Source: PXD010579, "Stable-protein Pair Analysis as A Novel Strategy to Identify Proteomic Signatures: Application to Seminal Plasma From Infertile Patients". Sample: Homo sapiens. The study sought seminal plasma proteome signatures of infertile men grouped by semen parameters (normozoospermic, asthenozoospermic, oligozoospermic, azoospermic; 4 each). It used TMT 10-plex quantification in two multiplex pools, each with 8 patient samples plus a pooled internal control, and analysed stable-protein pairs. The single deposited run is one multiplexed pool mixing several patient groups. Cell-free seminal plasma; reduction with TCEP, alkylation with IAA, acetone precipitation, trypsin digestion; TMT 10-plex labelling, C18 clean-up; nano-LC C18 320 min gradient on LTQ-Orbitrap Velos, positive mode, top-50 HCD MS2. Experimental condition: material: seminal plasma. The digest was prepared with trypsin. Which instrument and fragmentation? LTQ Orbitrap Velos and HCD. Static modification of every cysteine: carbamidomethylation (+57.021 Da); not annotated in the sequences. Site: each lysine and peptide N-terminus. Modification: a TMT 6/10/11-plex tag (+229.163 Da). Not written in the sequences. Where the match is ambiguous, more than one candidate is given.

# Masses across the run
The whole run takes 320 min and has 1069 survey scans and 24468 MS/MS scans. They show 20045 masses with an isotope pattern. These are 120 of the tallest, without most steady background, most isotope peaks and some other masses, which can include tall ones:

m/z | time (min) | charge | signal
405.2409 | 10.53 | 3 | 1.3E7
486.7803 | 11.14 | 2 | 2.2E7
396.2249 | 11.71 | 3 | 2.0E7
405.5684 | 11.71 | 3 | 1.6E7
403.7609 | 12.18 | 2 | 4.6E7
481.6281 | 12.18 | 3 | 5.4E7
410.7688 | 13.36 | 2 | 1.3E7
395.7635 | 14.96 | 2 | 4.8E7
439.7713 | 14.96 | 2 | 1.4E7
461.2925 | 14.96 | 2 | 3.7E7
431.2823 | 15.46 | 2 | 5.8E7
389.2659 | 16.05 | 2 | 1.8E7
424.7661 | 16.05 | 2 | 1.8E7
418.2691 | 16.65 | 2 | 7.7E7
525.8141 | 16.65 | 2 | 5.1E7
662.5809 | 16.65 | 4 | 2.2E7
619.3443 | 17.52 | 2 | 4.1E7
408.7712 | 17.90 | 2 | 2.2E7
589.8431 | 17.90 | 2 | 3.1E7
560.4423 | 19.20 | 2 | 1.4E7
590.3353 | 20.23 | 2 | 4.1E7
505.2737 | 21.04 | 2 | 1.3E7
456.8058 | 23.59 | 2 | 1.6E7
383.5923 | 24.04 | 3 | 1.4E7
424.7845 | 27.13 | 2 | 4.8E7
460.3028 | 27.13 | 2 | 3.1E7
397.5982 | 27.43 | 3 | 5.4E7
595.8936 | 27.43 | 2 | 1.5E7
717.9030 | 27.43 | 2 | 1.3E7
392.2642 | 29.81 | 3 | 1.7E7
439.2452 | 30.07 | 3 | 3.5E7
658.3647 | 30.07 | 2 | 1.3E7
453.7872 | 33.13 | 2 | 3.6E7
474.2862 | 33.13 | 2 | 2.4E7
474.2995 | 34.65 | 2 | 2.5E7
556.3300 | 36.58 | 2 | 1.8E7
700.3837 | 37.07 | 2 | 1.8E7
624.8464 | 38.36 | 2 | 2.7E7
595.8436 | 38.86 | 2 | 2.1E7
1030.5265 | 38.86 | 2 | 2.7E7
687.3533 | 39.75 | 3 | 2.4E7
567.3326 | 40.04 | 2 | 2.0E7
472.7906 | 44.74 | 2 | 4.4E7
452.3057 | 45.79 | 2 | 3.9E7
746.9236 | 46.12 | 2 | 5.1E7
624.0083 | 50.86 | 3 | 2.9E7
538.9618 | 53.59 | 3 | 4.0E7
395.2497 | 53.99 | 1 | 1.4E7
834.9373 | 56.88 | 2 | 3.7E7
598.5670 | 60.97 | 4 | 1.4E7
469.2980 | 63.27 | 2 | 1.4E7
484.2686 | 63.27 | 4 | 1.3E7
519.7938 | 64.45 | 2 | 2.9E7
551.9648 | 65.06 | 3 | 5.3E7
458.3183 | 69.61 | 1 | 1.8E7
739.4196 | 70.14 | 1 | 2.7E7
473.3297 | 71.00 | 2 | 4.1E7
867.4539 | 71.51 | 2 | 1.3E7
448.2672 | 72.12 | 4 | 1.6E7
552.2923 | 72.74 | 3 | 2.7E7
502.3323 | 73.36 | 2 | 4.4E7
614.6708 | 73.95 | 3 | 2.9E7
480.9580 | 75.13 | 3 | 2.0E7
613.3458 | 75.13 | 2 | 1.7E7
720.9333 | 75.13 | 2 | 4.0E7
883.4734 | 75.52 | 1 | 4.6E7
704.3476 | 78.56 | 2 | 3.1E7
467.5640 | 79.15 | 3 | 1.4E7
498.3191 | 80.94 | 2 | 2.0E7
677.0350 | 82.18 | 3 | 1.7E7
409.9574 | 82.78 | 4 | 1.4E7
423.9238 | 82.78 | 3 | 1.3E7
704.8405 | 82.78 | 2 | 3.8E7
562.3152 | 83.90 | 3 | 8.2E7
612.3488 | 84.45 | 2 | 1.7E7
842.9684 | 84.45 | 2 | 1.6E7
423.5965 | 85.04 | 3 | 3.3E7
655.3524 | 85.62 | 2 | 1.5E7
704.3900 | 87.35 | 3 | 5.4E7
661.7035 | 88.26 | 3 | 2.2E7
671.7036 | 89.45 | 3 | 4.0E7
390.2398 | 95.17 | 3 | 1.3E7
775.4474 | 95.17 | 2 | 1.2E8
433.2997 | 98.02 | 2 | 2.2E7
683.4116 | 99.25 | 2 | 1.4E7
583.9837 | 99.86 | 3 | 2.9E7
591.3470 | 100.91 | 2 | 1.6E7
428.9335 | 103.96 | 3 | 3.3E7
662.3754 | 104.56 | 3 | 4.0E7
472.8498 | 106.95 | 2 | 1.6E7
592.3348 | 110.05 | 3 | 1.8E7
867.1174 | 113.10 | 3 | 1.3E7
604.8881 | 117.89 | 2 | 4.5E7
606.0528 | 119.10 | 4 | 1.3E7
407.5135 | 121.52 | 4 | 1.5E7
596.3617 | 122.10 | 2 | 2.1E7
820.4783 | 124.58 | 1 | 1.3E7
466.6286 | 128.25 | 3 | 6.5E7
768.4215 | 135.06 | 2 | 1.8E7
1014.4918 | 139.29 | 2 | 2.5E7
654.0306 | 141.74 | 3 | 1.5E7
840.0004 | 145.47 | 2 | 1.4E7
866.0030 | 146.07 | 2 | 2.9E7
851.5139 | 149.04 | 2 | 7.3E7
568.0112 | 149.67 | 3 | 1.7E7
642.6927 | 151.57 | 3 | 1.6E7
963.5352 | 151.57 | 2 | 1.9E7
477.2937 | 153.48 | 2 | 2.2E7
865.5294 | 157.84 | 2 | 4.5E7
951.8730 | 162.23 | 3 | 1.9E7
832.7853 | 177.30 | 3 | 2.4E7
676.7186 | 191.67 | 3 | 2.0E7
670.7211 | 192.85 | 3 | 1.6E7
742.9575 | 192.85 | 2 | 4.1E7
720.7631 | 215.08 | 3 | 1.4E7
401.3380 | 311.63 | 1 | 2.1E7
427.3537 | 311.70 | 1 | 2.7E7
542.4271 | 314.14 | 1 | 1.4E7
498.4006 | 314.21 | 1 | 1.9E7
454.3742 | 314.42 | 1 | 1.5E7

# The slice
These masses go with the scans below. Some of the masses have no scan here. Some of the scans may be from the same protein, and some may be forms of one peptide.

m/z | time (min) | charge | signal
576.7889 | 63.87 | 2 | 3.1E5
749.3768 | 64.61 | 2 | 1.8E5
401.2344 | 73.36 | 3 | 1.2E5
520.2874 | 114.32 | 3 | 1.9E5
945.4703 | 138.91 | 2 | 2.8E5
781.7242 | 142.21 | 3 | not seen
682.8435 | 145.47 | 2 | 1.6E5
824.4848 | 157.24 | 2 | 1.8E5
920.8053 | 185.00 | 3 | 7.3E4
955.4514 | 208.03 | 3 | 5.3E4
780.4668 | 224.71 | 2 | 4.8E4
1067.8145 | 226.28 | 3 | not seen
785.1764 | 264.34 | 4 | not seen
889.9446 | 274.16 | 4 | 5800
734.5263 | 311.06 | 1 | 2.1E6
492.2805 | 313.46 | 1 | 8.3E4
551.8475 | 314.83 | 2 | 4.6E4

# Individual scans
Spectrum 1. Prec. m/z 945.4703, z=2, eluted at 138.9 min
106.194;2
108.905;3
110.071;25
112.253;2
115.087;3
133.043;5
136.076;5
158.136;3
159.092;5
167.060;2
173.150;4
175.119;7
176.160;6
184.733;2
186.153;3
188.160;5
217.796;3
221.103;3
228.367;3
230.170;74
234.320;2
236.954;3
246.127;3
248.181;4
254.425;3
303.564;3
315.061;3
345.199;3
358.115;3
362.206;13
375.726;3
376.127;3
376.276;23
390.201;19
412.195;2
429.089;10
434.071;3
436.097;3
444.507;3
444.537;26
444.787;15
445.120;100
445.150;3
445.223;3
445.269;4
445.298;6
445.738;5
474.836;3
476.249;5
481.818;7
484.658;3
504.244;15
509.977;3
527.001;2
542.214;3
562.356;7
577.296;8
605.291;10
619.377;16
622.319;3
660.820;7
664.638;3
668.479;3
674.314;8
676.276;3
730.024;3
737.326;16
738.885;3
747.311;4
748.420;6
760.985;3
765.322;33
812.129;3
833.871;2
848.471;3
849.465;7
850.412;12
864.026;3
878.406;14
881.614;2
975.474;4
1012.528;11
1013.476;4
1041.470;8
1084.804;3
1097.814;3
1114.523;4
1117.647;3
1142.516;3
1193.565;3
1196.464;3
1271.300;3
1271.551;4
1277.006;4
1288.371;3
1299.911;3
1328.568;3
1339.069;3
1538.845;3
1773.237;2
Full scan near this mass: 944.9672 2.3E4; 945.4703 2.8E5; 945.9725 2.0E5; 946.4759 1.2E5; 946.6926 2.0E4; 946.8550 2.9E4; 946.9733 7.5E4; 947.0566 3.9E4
Ranked matches:
1. CNTCIYTEGWK - confident
Fragment matches:
133.043	imm(C(cam))
136.076	imm(Y)
159.092	imm(W)
230.170	whole tag
362.206	a1+
376.127	internal-NTC
376.276	y1+
390.201	b1+
476.249	a2+
504.244	b2+
562.356	y2+
577.296	a3+
605.291	b3+
619.377	y3+
737.326	a4+
747.311	b4-H2O+
748.420	y4+
765.322	b4+
849.465	y5+
850.412	a5+
878.406	b5+
1012.528	y6+
1013.476	a6+
1041.470	b6+
1114.523	a7+
1142.516	b7+
1271.551	b8+

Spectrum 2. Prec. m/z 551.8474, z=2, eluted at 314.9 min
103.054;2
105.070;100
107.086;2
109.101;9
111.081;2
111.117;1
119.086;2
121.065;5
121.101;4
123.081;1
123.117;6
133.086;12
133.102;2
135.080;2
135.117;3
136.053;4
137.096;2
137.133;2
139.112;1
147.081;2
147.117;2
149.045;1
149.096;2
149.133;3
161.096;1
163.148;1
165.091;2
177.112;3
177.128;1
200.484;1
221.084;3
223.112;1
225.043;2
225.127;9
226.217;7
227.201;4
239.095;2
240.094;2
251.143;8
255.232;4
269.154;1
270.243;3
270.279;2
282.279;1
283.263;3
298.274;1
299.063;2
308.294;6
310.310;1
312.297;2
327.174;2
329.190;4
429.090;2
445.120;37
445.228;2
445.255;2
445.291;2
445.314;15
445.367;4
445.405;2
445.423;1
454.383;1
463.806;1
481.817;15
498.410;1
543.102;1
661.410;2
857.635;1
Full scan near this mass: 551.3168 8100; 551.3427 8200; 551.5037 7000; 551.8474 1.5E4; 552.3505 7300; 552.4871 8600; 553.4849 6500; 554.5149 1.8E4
Ranked matches: no peptide assigned

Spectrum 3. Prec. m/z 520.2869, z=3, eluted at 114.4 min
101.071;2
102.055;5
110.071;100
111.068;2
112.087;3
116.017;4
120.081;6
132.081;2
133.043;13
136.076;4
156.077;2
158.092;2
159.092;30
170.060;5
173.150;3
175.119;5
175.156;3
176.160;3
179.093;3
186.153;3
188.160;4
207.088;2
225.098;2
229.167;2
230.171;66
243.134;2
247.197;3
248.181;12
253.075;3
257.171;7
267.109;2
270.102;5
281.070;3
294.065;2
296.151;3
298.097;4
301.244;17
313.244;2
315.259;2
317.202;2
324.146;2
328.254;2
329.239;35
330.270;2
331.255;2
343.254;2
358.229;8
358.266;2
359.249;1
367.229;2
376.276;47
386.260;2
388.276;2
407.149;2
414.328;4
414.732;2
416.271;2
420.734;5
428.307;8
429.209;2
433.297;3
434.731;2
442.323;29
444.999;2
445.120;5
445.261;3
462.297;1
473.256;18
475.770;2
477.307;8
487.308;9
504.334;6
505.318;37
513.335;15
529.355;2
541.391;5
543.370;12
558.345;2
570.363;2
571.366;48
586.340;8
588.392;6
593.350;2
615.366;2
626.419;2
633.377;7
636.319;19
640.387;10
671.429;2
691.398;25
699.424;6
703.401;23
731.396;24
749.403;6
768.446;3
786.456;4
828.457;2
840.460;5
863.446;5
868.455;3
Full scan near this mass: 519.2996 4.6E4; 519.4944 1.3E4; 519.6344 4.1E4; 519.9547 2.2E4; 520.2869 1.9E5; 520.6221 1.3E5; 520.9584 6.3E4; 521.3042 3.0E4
Ranked matches:
1. VLECHWEK - confident
Fragment matches:
102.055	imm(E)
110.071	imm(H)
133.043	imm(C(cam))
159.092	imm(W)
230.171	whole tag
243.134	internal-LE
270.102	internal-CH-CO
296.151	internal-HW-CO
298.097	internal-CH
301.244	a1+
324.146	internal-HW
329.239	b1+
358.266	y1-H2O+
359.249	y1-NH3+
376.276	y1+
414.328	a2+
414.732	y4++
434.731	b5++
442.323	b2+
487.308	y2-H2O+
505.318	y2+
543.370	a3+
571.366	b3+
691.398	y3+
703.401	a4+
731.396	b4+
828.457	y4+
840.460	a5+
868.455	b5+

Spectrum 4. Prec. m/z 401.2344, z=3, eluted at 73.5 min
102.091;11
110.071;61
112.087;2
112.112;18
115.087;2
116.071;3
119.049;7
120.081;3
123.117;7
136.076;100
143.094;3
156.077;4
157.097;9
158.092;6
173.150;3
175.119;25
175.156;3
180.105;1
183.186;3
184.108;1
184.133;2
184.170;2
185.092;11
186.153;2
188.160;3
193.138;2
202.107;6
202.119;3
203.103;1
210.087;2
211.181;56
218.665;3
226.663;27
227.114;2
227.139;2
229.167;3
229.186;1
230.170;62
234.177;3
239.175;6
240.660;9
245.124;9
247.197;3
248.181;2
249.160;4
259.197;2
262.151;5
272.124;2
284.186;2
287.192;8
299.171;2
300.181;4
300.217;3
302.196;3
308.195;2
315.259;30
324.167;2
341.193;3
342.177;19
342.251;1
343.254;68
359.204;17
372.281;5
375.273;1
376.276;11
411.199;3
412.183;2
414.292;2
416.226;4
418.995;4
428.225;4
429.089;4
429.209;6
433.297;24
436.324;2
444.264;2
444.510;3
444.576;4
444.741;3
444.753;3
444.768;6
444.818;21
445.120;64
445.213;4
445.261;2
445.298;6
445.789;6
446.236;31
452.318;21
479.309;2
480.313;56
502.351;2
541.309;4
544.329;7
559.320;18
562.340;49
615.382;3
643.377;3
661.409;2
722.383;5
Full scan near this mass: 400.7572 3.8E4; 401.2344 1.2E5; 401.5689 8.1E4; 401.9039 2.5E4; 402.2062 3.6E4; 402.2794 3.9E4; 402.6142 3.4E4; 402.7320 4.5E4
Ranked matches:
1. LHYLSPSR - confident
Fragment matches:
110.071	imm(H)
112.087	imm(R-NH3)
136.076	imm(Y)
157.097	internal-SP-CO
158.092	y1-NH3+
175.119	y1+
180.105	y3++
185.092	internal-SP
230.170	whole tag
240.660	b2++
245.124	y2-NH3+
262.151	y2+
272.124	internal-SPS
315.259	a1+
341.193	y3-H2O+
342.177	y3-NH3+
343.254	b1+
359.204	y3+
428.225	y4-H2O+
429.209	y4-NH3+
446.236	y4+
452.318	a2+
480.313	b2+
541.309	y5-H2O+
559.320	y5+
615.382	a3+
643.377	b3+
722.383	y6+

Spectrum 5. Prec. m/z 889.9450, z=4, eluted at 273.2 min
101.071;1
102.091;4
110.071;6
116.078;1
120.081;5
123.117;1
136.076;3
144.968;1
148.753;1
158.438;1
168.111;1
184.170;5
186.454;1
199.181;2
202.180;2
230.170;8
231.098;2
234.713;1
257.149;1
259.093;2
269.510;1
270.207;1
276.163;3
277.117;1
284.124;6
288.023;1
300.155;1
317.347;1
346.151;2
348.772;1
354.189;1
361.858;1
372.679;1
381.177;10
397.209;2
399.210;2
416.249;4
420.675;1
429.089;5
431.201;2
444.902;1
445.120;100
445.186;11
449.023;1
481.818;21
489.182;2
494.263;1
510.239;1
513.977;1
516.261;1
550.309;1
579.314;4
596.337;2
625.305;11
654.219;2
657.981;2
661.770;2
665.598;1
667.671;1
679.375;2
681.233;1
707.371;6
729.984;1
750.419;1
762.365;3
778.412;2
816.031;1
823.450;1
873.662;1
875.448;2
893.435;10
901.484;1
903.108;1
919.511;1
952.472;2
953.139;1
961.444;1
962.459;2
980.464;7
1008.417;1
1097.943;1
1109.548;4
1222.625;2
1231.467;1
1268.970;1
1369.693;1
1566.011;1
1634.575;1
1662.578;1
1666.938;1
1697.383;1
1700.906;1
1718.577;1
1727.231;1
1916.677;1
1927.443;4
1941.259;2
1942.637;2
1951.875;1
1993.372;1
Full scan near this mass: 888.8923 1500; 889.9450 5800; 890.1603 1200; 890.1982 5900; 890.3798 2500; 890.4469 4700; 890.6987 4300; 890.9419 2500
Ranked matches:
1. WYQADSPPADLLLTEEEFLSFLHPEHSR - fairly confident
Fragment matches:
101.071	imm(Q)
110.071	imm(H)
120.081	imm(F)
136.076	imm(Y)
230.170	whole tag
284.124	internal-PAD
300.155	internal-ADL
372.679	y6-H2O++
381.177	internal-PPAD
397.209	internal-PADL
399.210	y3+
416.249	b1+
489.182	internal-TEEE
494.263	internal-PPADL
510.239	y4-H2O+
579.314	b2+
625.305	y5+
679.375	a3+
707.371	b3+
762.365	y6+
778.412	b4+
875.448	y7+
893.435	b5+
952.472	a6+
962.459	b6-H2O+
980.464	b6+
1109.548	y9+
1222.625	y10+
1369.693	y11+

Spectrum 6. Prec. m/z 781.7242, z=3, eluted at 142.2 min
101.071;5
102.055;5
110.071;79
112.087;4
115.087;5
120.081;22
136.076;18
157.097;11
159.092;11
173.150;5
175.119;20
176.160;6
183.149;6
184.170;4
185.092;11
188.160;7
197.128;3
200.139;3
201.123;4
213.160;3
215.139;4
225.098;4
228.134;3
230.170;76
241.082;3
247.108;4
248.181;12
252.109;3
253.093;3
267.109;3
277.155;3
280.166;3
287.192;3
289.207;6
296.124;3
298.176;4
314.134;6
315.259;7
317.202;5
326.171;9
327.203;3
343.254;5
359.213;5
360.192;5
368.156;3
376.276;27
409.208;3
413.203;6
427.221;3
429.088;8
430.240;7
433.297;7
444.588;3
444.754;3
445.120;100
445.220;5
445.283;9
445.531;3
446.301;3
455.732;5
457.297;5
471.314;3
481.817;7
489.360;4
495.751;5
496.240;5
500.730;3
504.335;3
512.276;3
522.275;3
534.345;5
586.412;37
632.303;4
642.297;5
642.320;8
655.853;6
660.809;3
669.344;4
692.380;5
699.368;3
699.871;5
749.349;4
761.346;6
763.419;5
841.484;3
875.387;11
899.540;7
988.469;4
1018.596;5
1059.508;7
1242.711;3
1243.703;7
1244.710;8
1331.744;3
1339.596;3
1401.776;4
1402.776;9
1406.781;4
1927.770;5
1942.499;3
Ranked matches:
1. GQCGENLAWASYDQTGK - leaning
Fragment matches:
101.071	imm(Q)
102.055	imm(E)
136.076	imm(Y)
159.092	imm(W)
230.170	whole tag
287.192	b1+
376.276	y1+
433.297	y2+
534.345	y3+
632.303	b4+
669.344	y10-H2O++
761.346	b5+
875.387	b6+
988.469	b7+
1059.508	b8+

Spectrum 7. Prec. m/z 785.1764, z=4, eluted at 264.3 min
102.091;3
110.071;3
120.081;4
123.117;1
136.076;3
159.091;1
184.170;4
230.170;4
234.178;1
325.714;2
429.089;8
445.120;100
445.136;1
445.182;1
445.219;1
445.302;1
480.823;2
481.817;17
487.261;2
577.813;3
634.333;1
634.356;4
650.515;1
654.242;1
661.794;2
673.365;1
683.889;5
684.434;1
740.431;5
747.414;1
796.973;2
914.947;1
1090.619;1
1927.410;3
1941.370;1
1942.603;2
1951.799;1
Ranked matches:
1. HADKEDLVILFADSYDVLFASGPR via the M+1 peak - fairly confident
Fragment matches:
110.071	imm(H)
120.081	imm(F)
136.076	imm(Y)
230.170	whole tag
487.261	y5+
577.813	b6++
634.333	y6+
634.356	b7++
683.889	b8++
740.431	b9++
747.414	y7+
796.973	b10++

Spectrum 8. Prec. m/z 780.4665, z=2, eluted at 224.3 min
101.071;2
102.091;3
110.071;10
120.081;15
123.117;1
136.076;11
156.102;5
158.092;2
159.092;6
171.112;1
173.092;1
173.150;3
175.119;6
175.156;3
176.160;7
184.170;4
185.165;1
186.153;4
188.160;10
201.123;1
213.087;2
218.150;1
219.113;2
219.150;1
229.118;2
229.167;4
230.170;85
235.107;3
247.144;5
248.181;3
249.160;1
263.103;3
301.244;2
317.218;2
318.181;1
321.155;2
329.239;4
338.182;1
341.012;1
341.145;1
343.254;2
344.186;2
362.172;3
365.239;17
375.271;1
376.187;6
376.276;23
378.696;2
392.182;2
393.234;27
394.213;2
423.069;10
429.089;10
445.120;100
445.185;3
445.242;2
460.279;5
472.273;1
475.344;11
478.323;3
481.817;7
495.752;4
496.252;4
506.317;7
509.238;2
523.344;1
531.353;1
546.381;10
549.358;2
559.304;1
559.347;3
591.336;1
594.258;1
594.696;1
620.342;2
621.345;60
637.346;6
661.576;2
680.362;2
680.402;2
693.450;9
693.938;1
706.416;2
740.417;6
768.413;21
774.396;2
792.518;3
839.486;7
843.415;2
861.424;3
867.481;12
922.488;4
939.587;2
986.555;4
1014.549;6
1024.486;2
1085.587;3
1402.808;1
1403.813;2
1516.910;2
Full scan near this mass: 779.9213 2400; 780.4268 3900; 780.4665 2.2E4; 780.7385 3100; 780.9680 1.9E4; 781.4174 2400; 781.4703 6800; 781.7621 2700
Ranked matches:
1. YLDFVFAVK - confident
Fragment matches:
120.081	imm(F)
136.076	imm(Y)
230.170	whole tag
318.181	internal-VFA
362.172	internal-DFV
365.239	a1+
376.187	internal-LDF
376.276	y1+
393.234	b1+
394.213	internal-FVF
475.344	y2+
478.323	a2+
506.317	b2+
509.238	internal-DFVF
546.381	y3+
621.345	b3+
693.450	y4+
740.417	a4+
768.413	b4+
792.518	y5+
839.486	a5+
867.481	b5+
939.587	y6+
986.555	a6+
1014.549	b6+
1085.587	b7+

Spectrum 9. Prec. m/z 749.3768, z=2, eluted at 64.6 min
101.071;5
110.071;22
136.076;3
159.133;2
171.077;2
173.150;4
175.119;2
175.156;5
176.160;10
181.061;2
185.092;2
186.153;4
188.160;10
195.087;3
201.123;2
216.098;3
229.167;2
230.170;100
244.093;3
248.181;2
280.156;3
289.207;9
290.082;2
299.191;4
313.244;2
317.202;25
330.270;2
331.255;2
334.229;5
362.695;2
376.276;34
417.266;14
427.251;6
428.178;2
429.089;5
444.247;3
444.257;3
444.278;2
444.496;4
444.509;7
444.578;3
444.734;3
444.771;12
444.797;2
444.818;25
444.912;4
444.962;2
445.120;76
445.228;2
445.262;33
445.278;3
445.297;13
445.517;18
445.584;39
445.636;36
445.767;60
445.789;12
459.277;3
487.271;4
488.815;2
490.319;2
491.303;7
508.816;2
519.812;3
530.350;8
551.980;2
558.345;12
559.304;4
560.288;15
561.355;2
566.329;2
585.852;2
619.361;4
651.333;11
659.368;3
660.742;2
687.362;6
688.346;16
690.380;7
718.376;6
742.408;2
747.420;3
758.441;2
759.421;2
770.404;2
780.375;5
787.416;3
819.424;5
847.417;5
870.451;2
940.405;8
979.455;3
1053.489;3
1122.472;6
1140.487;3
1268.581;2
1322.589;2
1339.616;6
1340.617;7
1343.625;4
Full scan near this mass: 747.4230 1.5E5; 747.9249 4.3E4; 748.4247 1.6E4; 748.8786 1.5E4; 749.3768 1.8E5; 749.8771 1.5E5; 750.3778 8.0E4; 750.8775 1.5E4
Ranked matches:
1. SQLCECDK - confident
Fragment matches:
101.071	imm(Q)
230.170	whole tag
289.207	a1+
317.202	b1+
376.276	y1+
417.266	a2+
427.251	b2-H2O+
445.262	b2+
491.303	y2+
530.350	a3+
558.345	b3+
651.333	y3+
690.380	a4+
718.376	b4+
780.375	y4+
819.424	a5+
847.417	b5+
940.405	y5+
1053.489	y6+
1122.472	b7+

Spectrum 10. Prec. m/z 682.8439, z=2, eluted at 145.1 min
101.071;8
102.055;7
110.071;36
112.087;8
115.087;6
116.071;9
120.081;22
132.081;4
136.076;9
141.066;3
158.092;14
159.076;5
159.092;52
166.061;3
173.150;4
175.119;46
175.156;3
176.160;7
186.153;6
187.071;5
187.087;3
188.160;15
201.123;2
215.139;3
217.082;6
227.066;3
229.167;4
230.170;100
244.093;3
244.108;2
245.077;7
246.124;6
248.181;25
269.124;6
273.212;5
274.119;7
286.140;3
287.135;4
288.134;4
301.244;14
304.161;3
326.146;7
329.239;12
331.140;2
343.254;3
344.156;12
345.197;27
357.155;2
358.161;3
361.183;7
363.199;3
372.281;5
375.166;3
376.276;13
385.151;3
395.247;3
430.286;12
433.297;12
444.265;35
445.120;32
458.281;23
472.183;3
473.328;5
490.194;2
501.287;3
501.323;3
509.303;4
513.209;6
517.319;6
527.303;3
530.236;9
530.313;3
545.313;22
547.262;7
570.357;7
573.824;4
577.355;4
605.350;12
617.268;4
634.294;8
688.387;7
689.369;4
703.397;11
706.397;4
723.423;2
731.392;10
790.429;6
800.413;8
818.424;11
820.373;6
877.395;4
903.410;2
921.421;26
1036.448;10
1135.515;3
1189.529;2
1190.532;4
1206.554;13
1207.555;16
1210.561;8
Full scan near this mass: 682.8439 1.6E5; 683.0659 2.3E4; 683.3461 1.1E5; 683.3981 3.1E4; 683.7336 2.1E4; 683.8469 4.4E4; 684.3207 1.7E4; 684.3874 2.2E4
Ranked matches: unassigned

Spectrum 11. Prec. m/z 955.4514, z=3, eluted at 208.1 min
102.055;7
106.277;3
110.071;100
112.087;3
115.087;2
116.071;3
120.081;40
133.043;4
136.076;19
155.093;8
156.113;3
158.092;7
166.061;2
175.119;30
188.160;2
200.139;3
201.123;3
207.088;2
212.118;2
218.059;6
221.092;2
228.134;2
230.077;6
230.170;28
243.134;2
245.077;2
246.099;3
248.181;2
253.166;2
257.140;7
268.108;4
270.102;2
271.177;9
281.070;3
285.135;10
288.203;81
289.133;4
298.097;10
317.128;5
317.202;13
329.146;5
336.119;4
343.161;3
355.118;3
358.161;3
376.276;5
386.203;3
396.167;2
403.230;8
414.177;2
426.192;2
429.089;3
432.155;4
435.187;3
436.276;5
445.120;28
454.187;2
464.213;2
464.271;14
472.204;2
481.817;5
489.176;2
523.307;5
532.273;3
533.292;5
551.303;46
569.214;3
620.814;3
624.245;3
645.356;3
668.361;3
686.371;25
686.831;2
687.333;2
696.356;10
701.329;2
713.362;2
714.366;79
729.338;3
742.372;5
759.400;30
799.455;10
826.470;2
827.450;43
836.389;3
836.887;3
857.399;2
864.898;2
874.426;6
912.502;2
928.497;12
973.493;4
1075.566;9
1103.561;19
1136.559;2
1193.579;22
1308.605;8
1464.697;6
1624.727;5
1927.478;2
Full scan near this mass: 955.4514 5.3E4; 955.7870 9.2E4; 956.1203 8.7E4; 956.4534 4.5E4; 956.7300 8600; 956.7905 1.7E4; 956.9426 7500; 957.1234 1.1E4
Ranked matches:
1. SFSYIEFHCGVDGYVDNIEDLR - confident
Fragment matches:
102.055	imm(E)
110.071	imm(H)
112.087	imm(R-NH3)
120.081	imm(F)
133.043	imm(C(cam))
136.076	imm(Y)
158.092	y1-NH3+
175.119	y1+
200.139	internal-NI-CO
218.059	internal-CG
221.092	internal-GY
228.134	internal-NI
230.077	internal-DN
230.170	whole tag
243.134	internal-IE
245.077	internal-ED
257.140	internal-FH-CO
270.102	internal-HC-CO
271.177	y2-NH3+
285.135	internal-FH
288.203	y2+
298.097	internal-HC
317.128	internal-CGV
317.202	b1+
329.146	internal-VDN
336.119	internal-DGY
343.161	internal-DNI
355.118	internal-HCG
358.161	internal-IED
386.203	y3-NH3+
396.167	internal-EFH-H2O
403.230	y3+
414.177	internal-EFH
432.155	internal-CGVD
435.187	internal-VDGY
436.276	a2+
454.187	internal-HCGV
464.271	b2+
472.204	internal-DNIE
523.307	a3+
532.273	y4+
533.292	b3-H2O+
551.303	b3+
620.814	b8++
645.356	y5+
686.371	a4+
696.356	b4-H2O+
714.366	b4+
729.338	b10++
742.372	y6-NH3+
759.400	y6+
799.455	a5+
827.450	b5+
836.389	b12++
836.887	b12++ isotope
857.399	y7-NH3+
864.898	b13++
874.426	y7+
973.493	y8+
1075.566	a7+
1103.561	b7+
1136.559	y9+
1193.579	y10+
1308.605	y11+
1464.697	y13+
1624.727	y14+

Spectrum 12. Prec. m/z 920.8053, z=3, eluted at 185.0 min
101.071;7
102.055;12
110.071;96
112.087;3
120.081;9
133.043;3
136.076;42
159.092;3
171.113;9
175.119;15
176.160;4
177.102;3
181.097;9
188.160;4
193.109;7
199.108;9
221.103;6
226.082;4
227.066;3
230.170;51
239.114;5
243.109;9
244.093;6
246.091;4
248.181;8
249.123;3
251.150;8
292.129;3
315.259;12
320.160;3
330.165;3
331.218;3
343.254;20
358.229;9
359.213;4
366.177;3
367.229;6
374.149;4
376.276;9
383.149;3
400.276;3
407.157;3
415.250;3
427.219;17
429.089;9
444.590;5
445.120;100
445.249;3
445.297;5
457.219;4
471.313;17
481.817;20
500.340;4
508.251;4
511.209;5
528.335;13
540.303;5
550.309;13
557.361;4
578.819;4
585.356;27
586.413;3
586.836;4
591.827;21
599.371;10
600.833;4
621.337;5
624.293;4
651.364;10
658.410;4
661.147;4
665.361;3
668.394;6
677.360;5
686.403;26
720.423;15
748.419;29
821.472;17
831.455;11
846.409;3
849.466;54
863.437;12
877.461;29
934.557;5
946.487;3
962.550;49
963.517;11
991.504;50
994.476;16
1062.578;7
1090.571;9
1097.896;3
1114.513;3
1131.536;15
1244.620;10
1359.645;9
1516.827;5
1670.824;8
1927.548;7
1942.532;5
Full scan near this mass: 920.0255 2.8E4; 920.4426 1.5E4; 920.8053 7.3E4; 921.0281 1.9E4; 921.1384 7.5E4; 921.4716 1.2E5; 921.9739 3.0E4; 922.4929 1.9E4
Ranked matches:
1. IQGGYENVPTIDIHMNQIGFER - confident
Fragment matches:
101.071	imm(Q)
102.055	imm(E)
110.071	imm(H)
112.087	imm(R-NH3)
120.081	imm(F)
136.076	imm(Y)
175.119	y1+
230.170	whole tag
243.109	internal-QGG
315.259	a1+
330.165	internal-TID
343.254	b1+
366.177	internal-DIH
374.149	internal-MNQ
383.149	internal-HMN
407.157	internal-YEN
427.219	internal-PTID
471.313	b2+
500.340	a3+
508.251	y4+
511.209	internal-HMNQ
528.335	b3+
540.303	internal-PTIDI
557.361	a4+
585.356	b4+
621.337	y5+
677.360	internal-PTIDIH
720.423	a5+
748.419	b5+
846.409	y7-NH3+
849.466	a6+
863.437	y7+
877.461	b6+
991.504	b7+
994.476	y8+
1062.578	a8+
1090.571	b8+
1114.513	y9-NH3+
1131.536	y9+
1244.620	y10+
1359.645	y11+
1670.824	y14+

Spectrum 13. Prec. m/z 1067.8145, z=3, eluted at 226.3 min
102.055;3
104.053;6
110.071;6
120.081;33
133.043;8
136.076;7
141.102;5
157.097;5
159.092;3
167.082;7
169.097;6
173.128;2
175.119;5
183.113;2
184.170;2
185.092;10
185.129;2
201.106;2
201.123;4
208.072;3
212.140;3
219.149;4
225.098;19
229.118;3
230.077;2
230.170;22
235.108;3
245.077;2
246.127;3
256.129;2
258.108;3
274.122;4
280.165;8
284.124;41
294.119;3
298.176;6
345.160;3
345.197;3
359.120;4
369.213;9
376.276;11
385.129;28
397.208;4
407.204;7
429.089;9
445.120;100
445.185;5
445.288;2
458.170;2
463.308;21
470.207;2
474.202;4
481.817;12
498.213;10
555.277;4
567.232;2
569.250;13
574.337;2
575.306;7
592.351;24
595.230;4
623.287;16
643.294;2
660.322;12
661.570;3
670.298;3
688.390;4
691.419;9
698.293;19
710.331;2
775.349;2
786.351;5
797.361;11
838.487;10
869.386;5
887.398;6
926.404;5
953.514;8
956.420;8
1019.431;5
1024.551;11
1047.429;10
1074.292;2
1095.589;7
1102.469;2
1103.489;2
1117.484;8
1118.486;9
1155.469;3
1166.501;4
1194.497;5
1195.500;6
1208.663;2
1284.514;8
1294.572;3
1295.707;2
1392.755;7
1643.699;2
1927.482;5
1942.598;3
Ranked matches:
1. DYDYTCFVFSDVDLIPMNDHNAYR via the M+2 peak - leaning
2. DYDYTCFVFSDVDLIPMN[Deamidated]DHNAYR via the M+1 peak - doubtful
A deamidated peptide is hard to tell from a heavier isotope of the unmodified one.
Fragment matches for the leading candidate:
104.053	imm(M)
110.071	imm(H)
120.081	imm(F)
133.043	imm(C(cam))
136.076	imm(Y)
175.119	y1+
230.170	whole tag
345.197	b1+
623.287	b3+
643.294	y5-NH3+
660.322	y5+
775.349	y6+
786.351	b4+
869.386	b5-H2O+
887.398	b5+
1019.431	a6+
1047.429	b6+
1117.484	y9+
1118.486	y9+ isotope
1166.501	a7+
1194.497	b7+
1195.500	b7+ isotope

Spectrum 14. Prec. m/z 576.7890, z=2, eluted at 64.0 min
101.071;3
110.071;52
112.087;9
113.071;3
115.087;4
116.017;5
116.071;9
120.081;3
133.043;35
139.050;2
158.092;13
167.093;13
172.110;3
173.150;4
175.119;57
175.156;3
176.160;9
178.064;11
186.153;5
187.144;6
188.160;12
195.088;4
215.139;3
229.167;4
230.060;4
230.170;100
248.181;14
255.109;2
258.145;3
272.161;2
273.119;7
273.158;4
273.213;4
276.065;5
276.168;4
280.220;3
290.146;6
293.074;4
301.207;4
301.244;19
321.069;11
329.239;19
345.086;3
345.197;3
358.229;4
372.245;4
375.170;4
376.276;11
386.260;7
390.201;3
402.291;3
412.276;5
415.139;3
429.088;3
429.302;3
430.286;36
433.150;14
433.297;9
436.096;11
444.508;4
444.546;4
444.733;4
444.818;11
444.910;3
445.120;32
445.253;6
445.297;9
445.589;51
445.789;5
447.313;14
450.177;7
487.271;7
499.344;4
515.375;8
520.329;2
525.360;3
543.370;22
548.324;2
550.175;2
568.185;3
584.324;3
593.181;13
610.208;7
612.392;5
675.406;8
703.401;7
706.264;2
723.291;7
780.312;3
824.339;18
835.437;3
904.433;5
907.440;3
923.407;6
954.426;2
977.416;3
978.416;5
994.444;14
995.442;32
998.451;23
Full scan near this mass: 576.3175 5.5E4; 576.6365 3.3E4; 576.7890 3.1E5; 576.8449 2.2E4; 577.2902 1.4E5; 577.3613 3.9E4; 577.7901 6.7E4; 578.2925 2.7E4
Ranked matches:
1. VTLCCDR - confident
Fragment matches:
112.087	imm(R-NH3)
133.043	imm(C(cam))
158.092	y1-NH3+
175.119	y1+
230.170	whole tag
273.119	y2-NH3+
290.146	y2+
301.244	a1+
329.239	b1+
375.170	internal-TLC
402.291	a2+
412.276	b2-H2O+
430.286	b2+
433.150	y3-NH3+
436.096	internal-CCD
450.177	y3+
515.375	a3+
525.360	b3-H2O+
543.370	b3+
593.181	y4-NH3+
610.208	y4+
675.406	a4+
703.401	b4+
706.264	y5-NH3+
723.291	y5+
824.339	y6+

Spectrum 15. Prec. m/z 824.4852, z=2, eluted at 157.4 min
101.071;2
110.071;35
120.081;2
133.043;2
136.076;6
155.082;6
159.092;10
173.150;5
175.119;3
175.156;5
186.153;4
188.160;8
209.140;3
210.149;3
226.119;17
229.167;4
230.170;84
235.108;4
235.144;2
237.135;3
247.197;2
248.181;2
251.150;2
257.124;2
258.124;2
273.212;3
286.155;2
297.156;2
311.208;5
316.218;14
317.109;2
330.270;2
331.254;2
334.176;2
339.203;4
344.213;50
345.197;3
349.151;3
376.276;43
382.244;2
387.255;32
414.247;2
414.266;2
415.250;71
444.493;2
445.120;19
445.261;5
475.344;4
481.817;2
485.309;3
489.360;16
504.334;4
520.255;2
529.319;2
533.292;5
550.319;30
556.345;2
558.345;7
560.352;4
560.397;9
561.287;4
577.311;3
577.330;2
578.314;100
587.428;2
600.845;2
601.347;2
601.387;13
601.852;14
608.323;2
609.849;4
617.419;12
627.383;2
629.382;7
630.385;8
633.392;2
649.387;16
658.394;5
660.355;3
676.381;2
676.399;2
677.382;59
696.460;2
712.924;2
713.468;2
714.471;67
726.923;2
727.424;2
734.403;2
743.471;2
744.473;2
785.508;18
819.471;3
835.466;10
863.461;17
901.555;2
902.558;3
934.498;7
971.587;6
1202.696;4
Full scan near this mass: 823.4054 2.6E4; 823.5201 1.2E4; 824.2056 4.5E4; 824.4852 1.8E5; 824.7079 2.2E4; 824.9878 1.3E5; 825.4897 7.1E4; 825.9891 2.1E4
Ranked matches:
1. NAYVWAPGALK - confident
Fragment matches:
136.076	imm(Y)
155.082	internal-PG
159.092	imm(W)
226.119	internal-APG
230.170	whole tag
235.108	internal-AY
258.124	internal-WA
286.155	internal-VW
297.156	internal-APGA
316.218	a1+
334.176	internal-AYV
339.203	internal-PGAL
344.213	b1+
376.276	y1+
387.255	a2+
415.250	b2+
489.360	y2+
520.255	internal-AYVW
550.319	a3+
560.397	y3+
561.287	b3-NH3+
578.314	b3+
617.419	y4+
649.387	a4+
660.355	b4-NH3+
677.382	b4+
714.471	y5+
785.508	y6+
835.466	a5+
863.461	b5+
934.498	b6+
971.587	y7+

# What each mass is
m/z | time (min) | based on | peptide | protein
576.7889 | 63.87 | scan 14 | VTLCCDR | PATE4
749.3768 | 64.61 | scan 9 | SQLCECDK | PLA2G2A
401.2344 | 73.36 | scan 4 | LHYLSPSR | EDDM3A
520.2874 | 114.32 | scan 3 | VLECHWEK | EDDM3A
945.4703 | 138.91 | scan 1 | CNTCIYTEGWK | PATE4
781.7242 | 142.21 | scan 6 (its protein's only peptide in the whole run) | GQCGENLAWASYDQTGK (uncertain) | GLIPR2, if the peptide is right (rests on one peptide)
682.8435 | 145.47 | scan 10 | unassigned | -
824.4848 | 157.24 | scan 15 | NAYVWAPGALK | EDDM3A
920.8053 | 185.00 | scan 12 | IQGGYENVPTIDIHMNQIGFER | PLOD1
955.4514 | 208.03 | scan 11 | SFSYIEFHCGVDGYVDNIEDLR | EDDM3A
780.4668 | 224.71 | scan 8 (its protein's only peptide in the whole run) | YLDFVFAVK | LAMP2 (rests on one peptide)
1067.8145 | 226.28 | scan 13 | DYDYTCFVFSDVDLIPMNDHNAYR via the M+2 peak (uncertain) | B4GALT1
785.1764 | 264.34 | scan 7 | HADKEDLVILFADSYDVLFASGPR via the M+1 peak | PLOD1
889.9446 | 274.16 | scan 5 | WYQADSPPADLLLTEEEFLSFLHPEHSR | SDF4
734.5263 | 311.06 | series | likely a PEG-type polymer or detergent, one of a series with steps of C2H4O | -
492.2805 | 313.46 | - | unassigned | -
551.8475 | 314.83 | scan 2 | unassigned | -

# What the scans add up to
- Scans 1 and 14: 2 peptides of Prostate and testis expressed protein 4 (PATE4, P0C8F1). These scans cover residues 25-35 and 86-92 of its 98 residues.
- Scans 3, 4, 11 and 15: 4 peptides of Epididymal secretory protein E3-alpha (EDDM3A, Q14507). These scans cover residues 36-43, 91-109 and 119-140 of its 147 residues.
- Scans 7 and 12: 2 peptides of Procollagen-lysine,2-oxoglutarate 5-dioxygenase 1 (PLOD1, Q02809). These scans cover residues 88-111 and 589-610 of its 727 residues.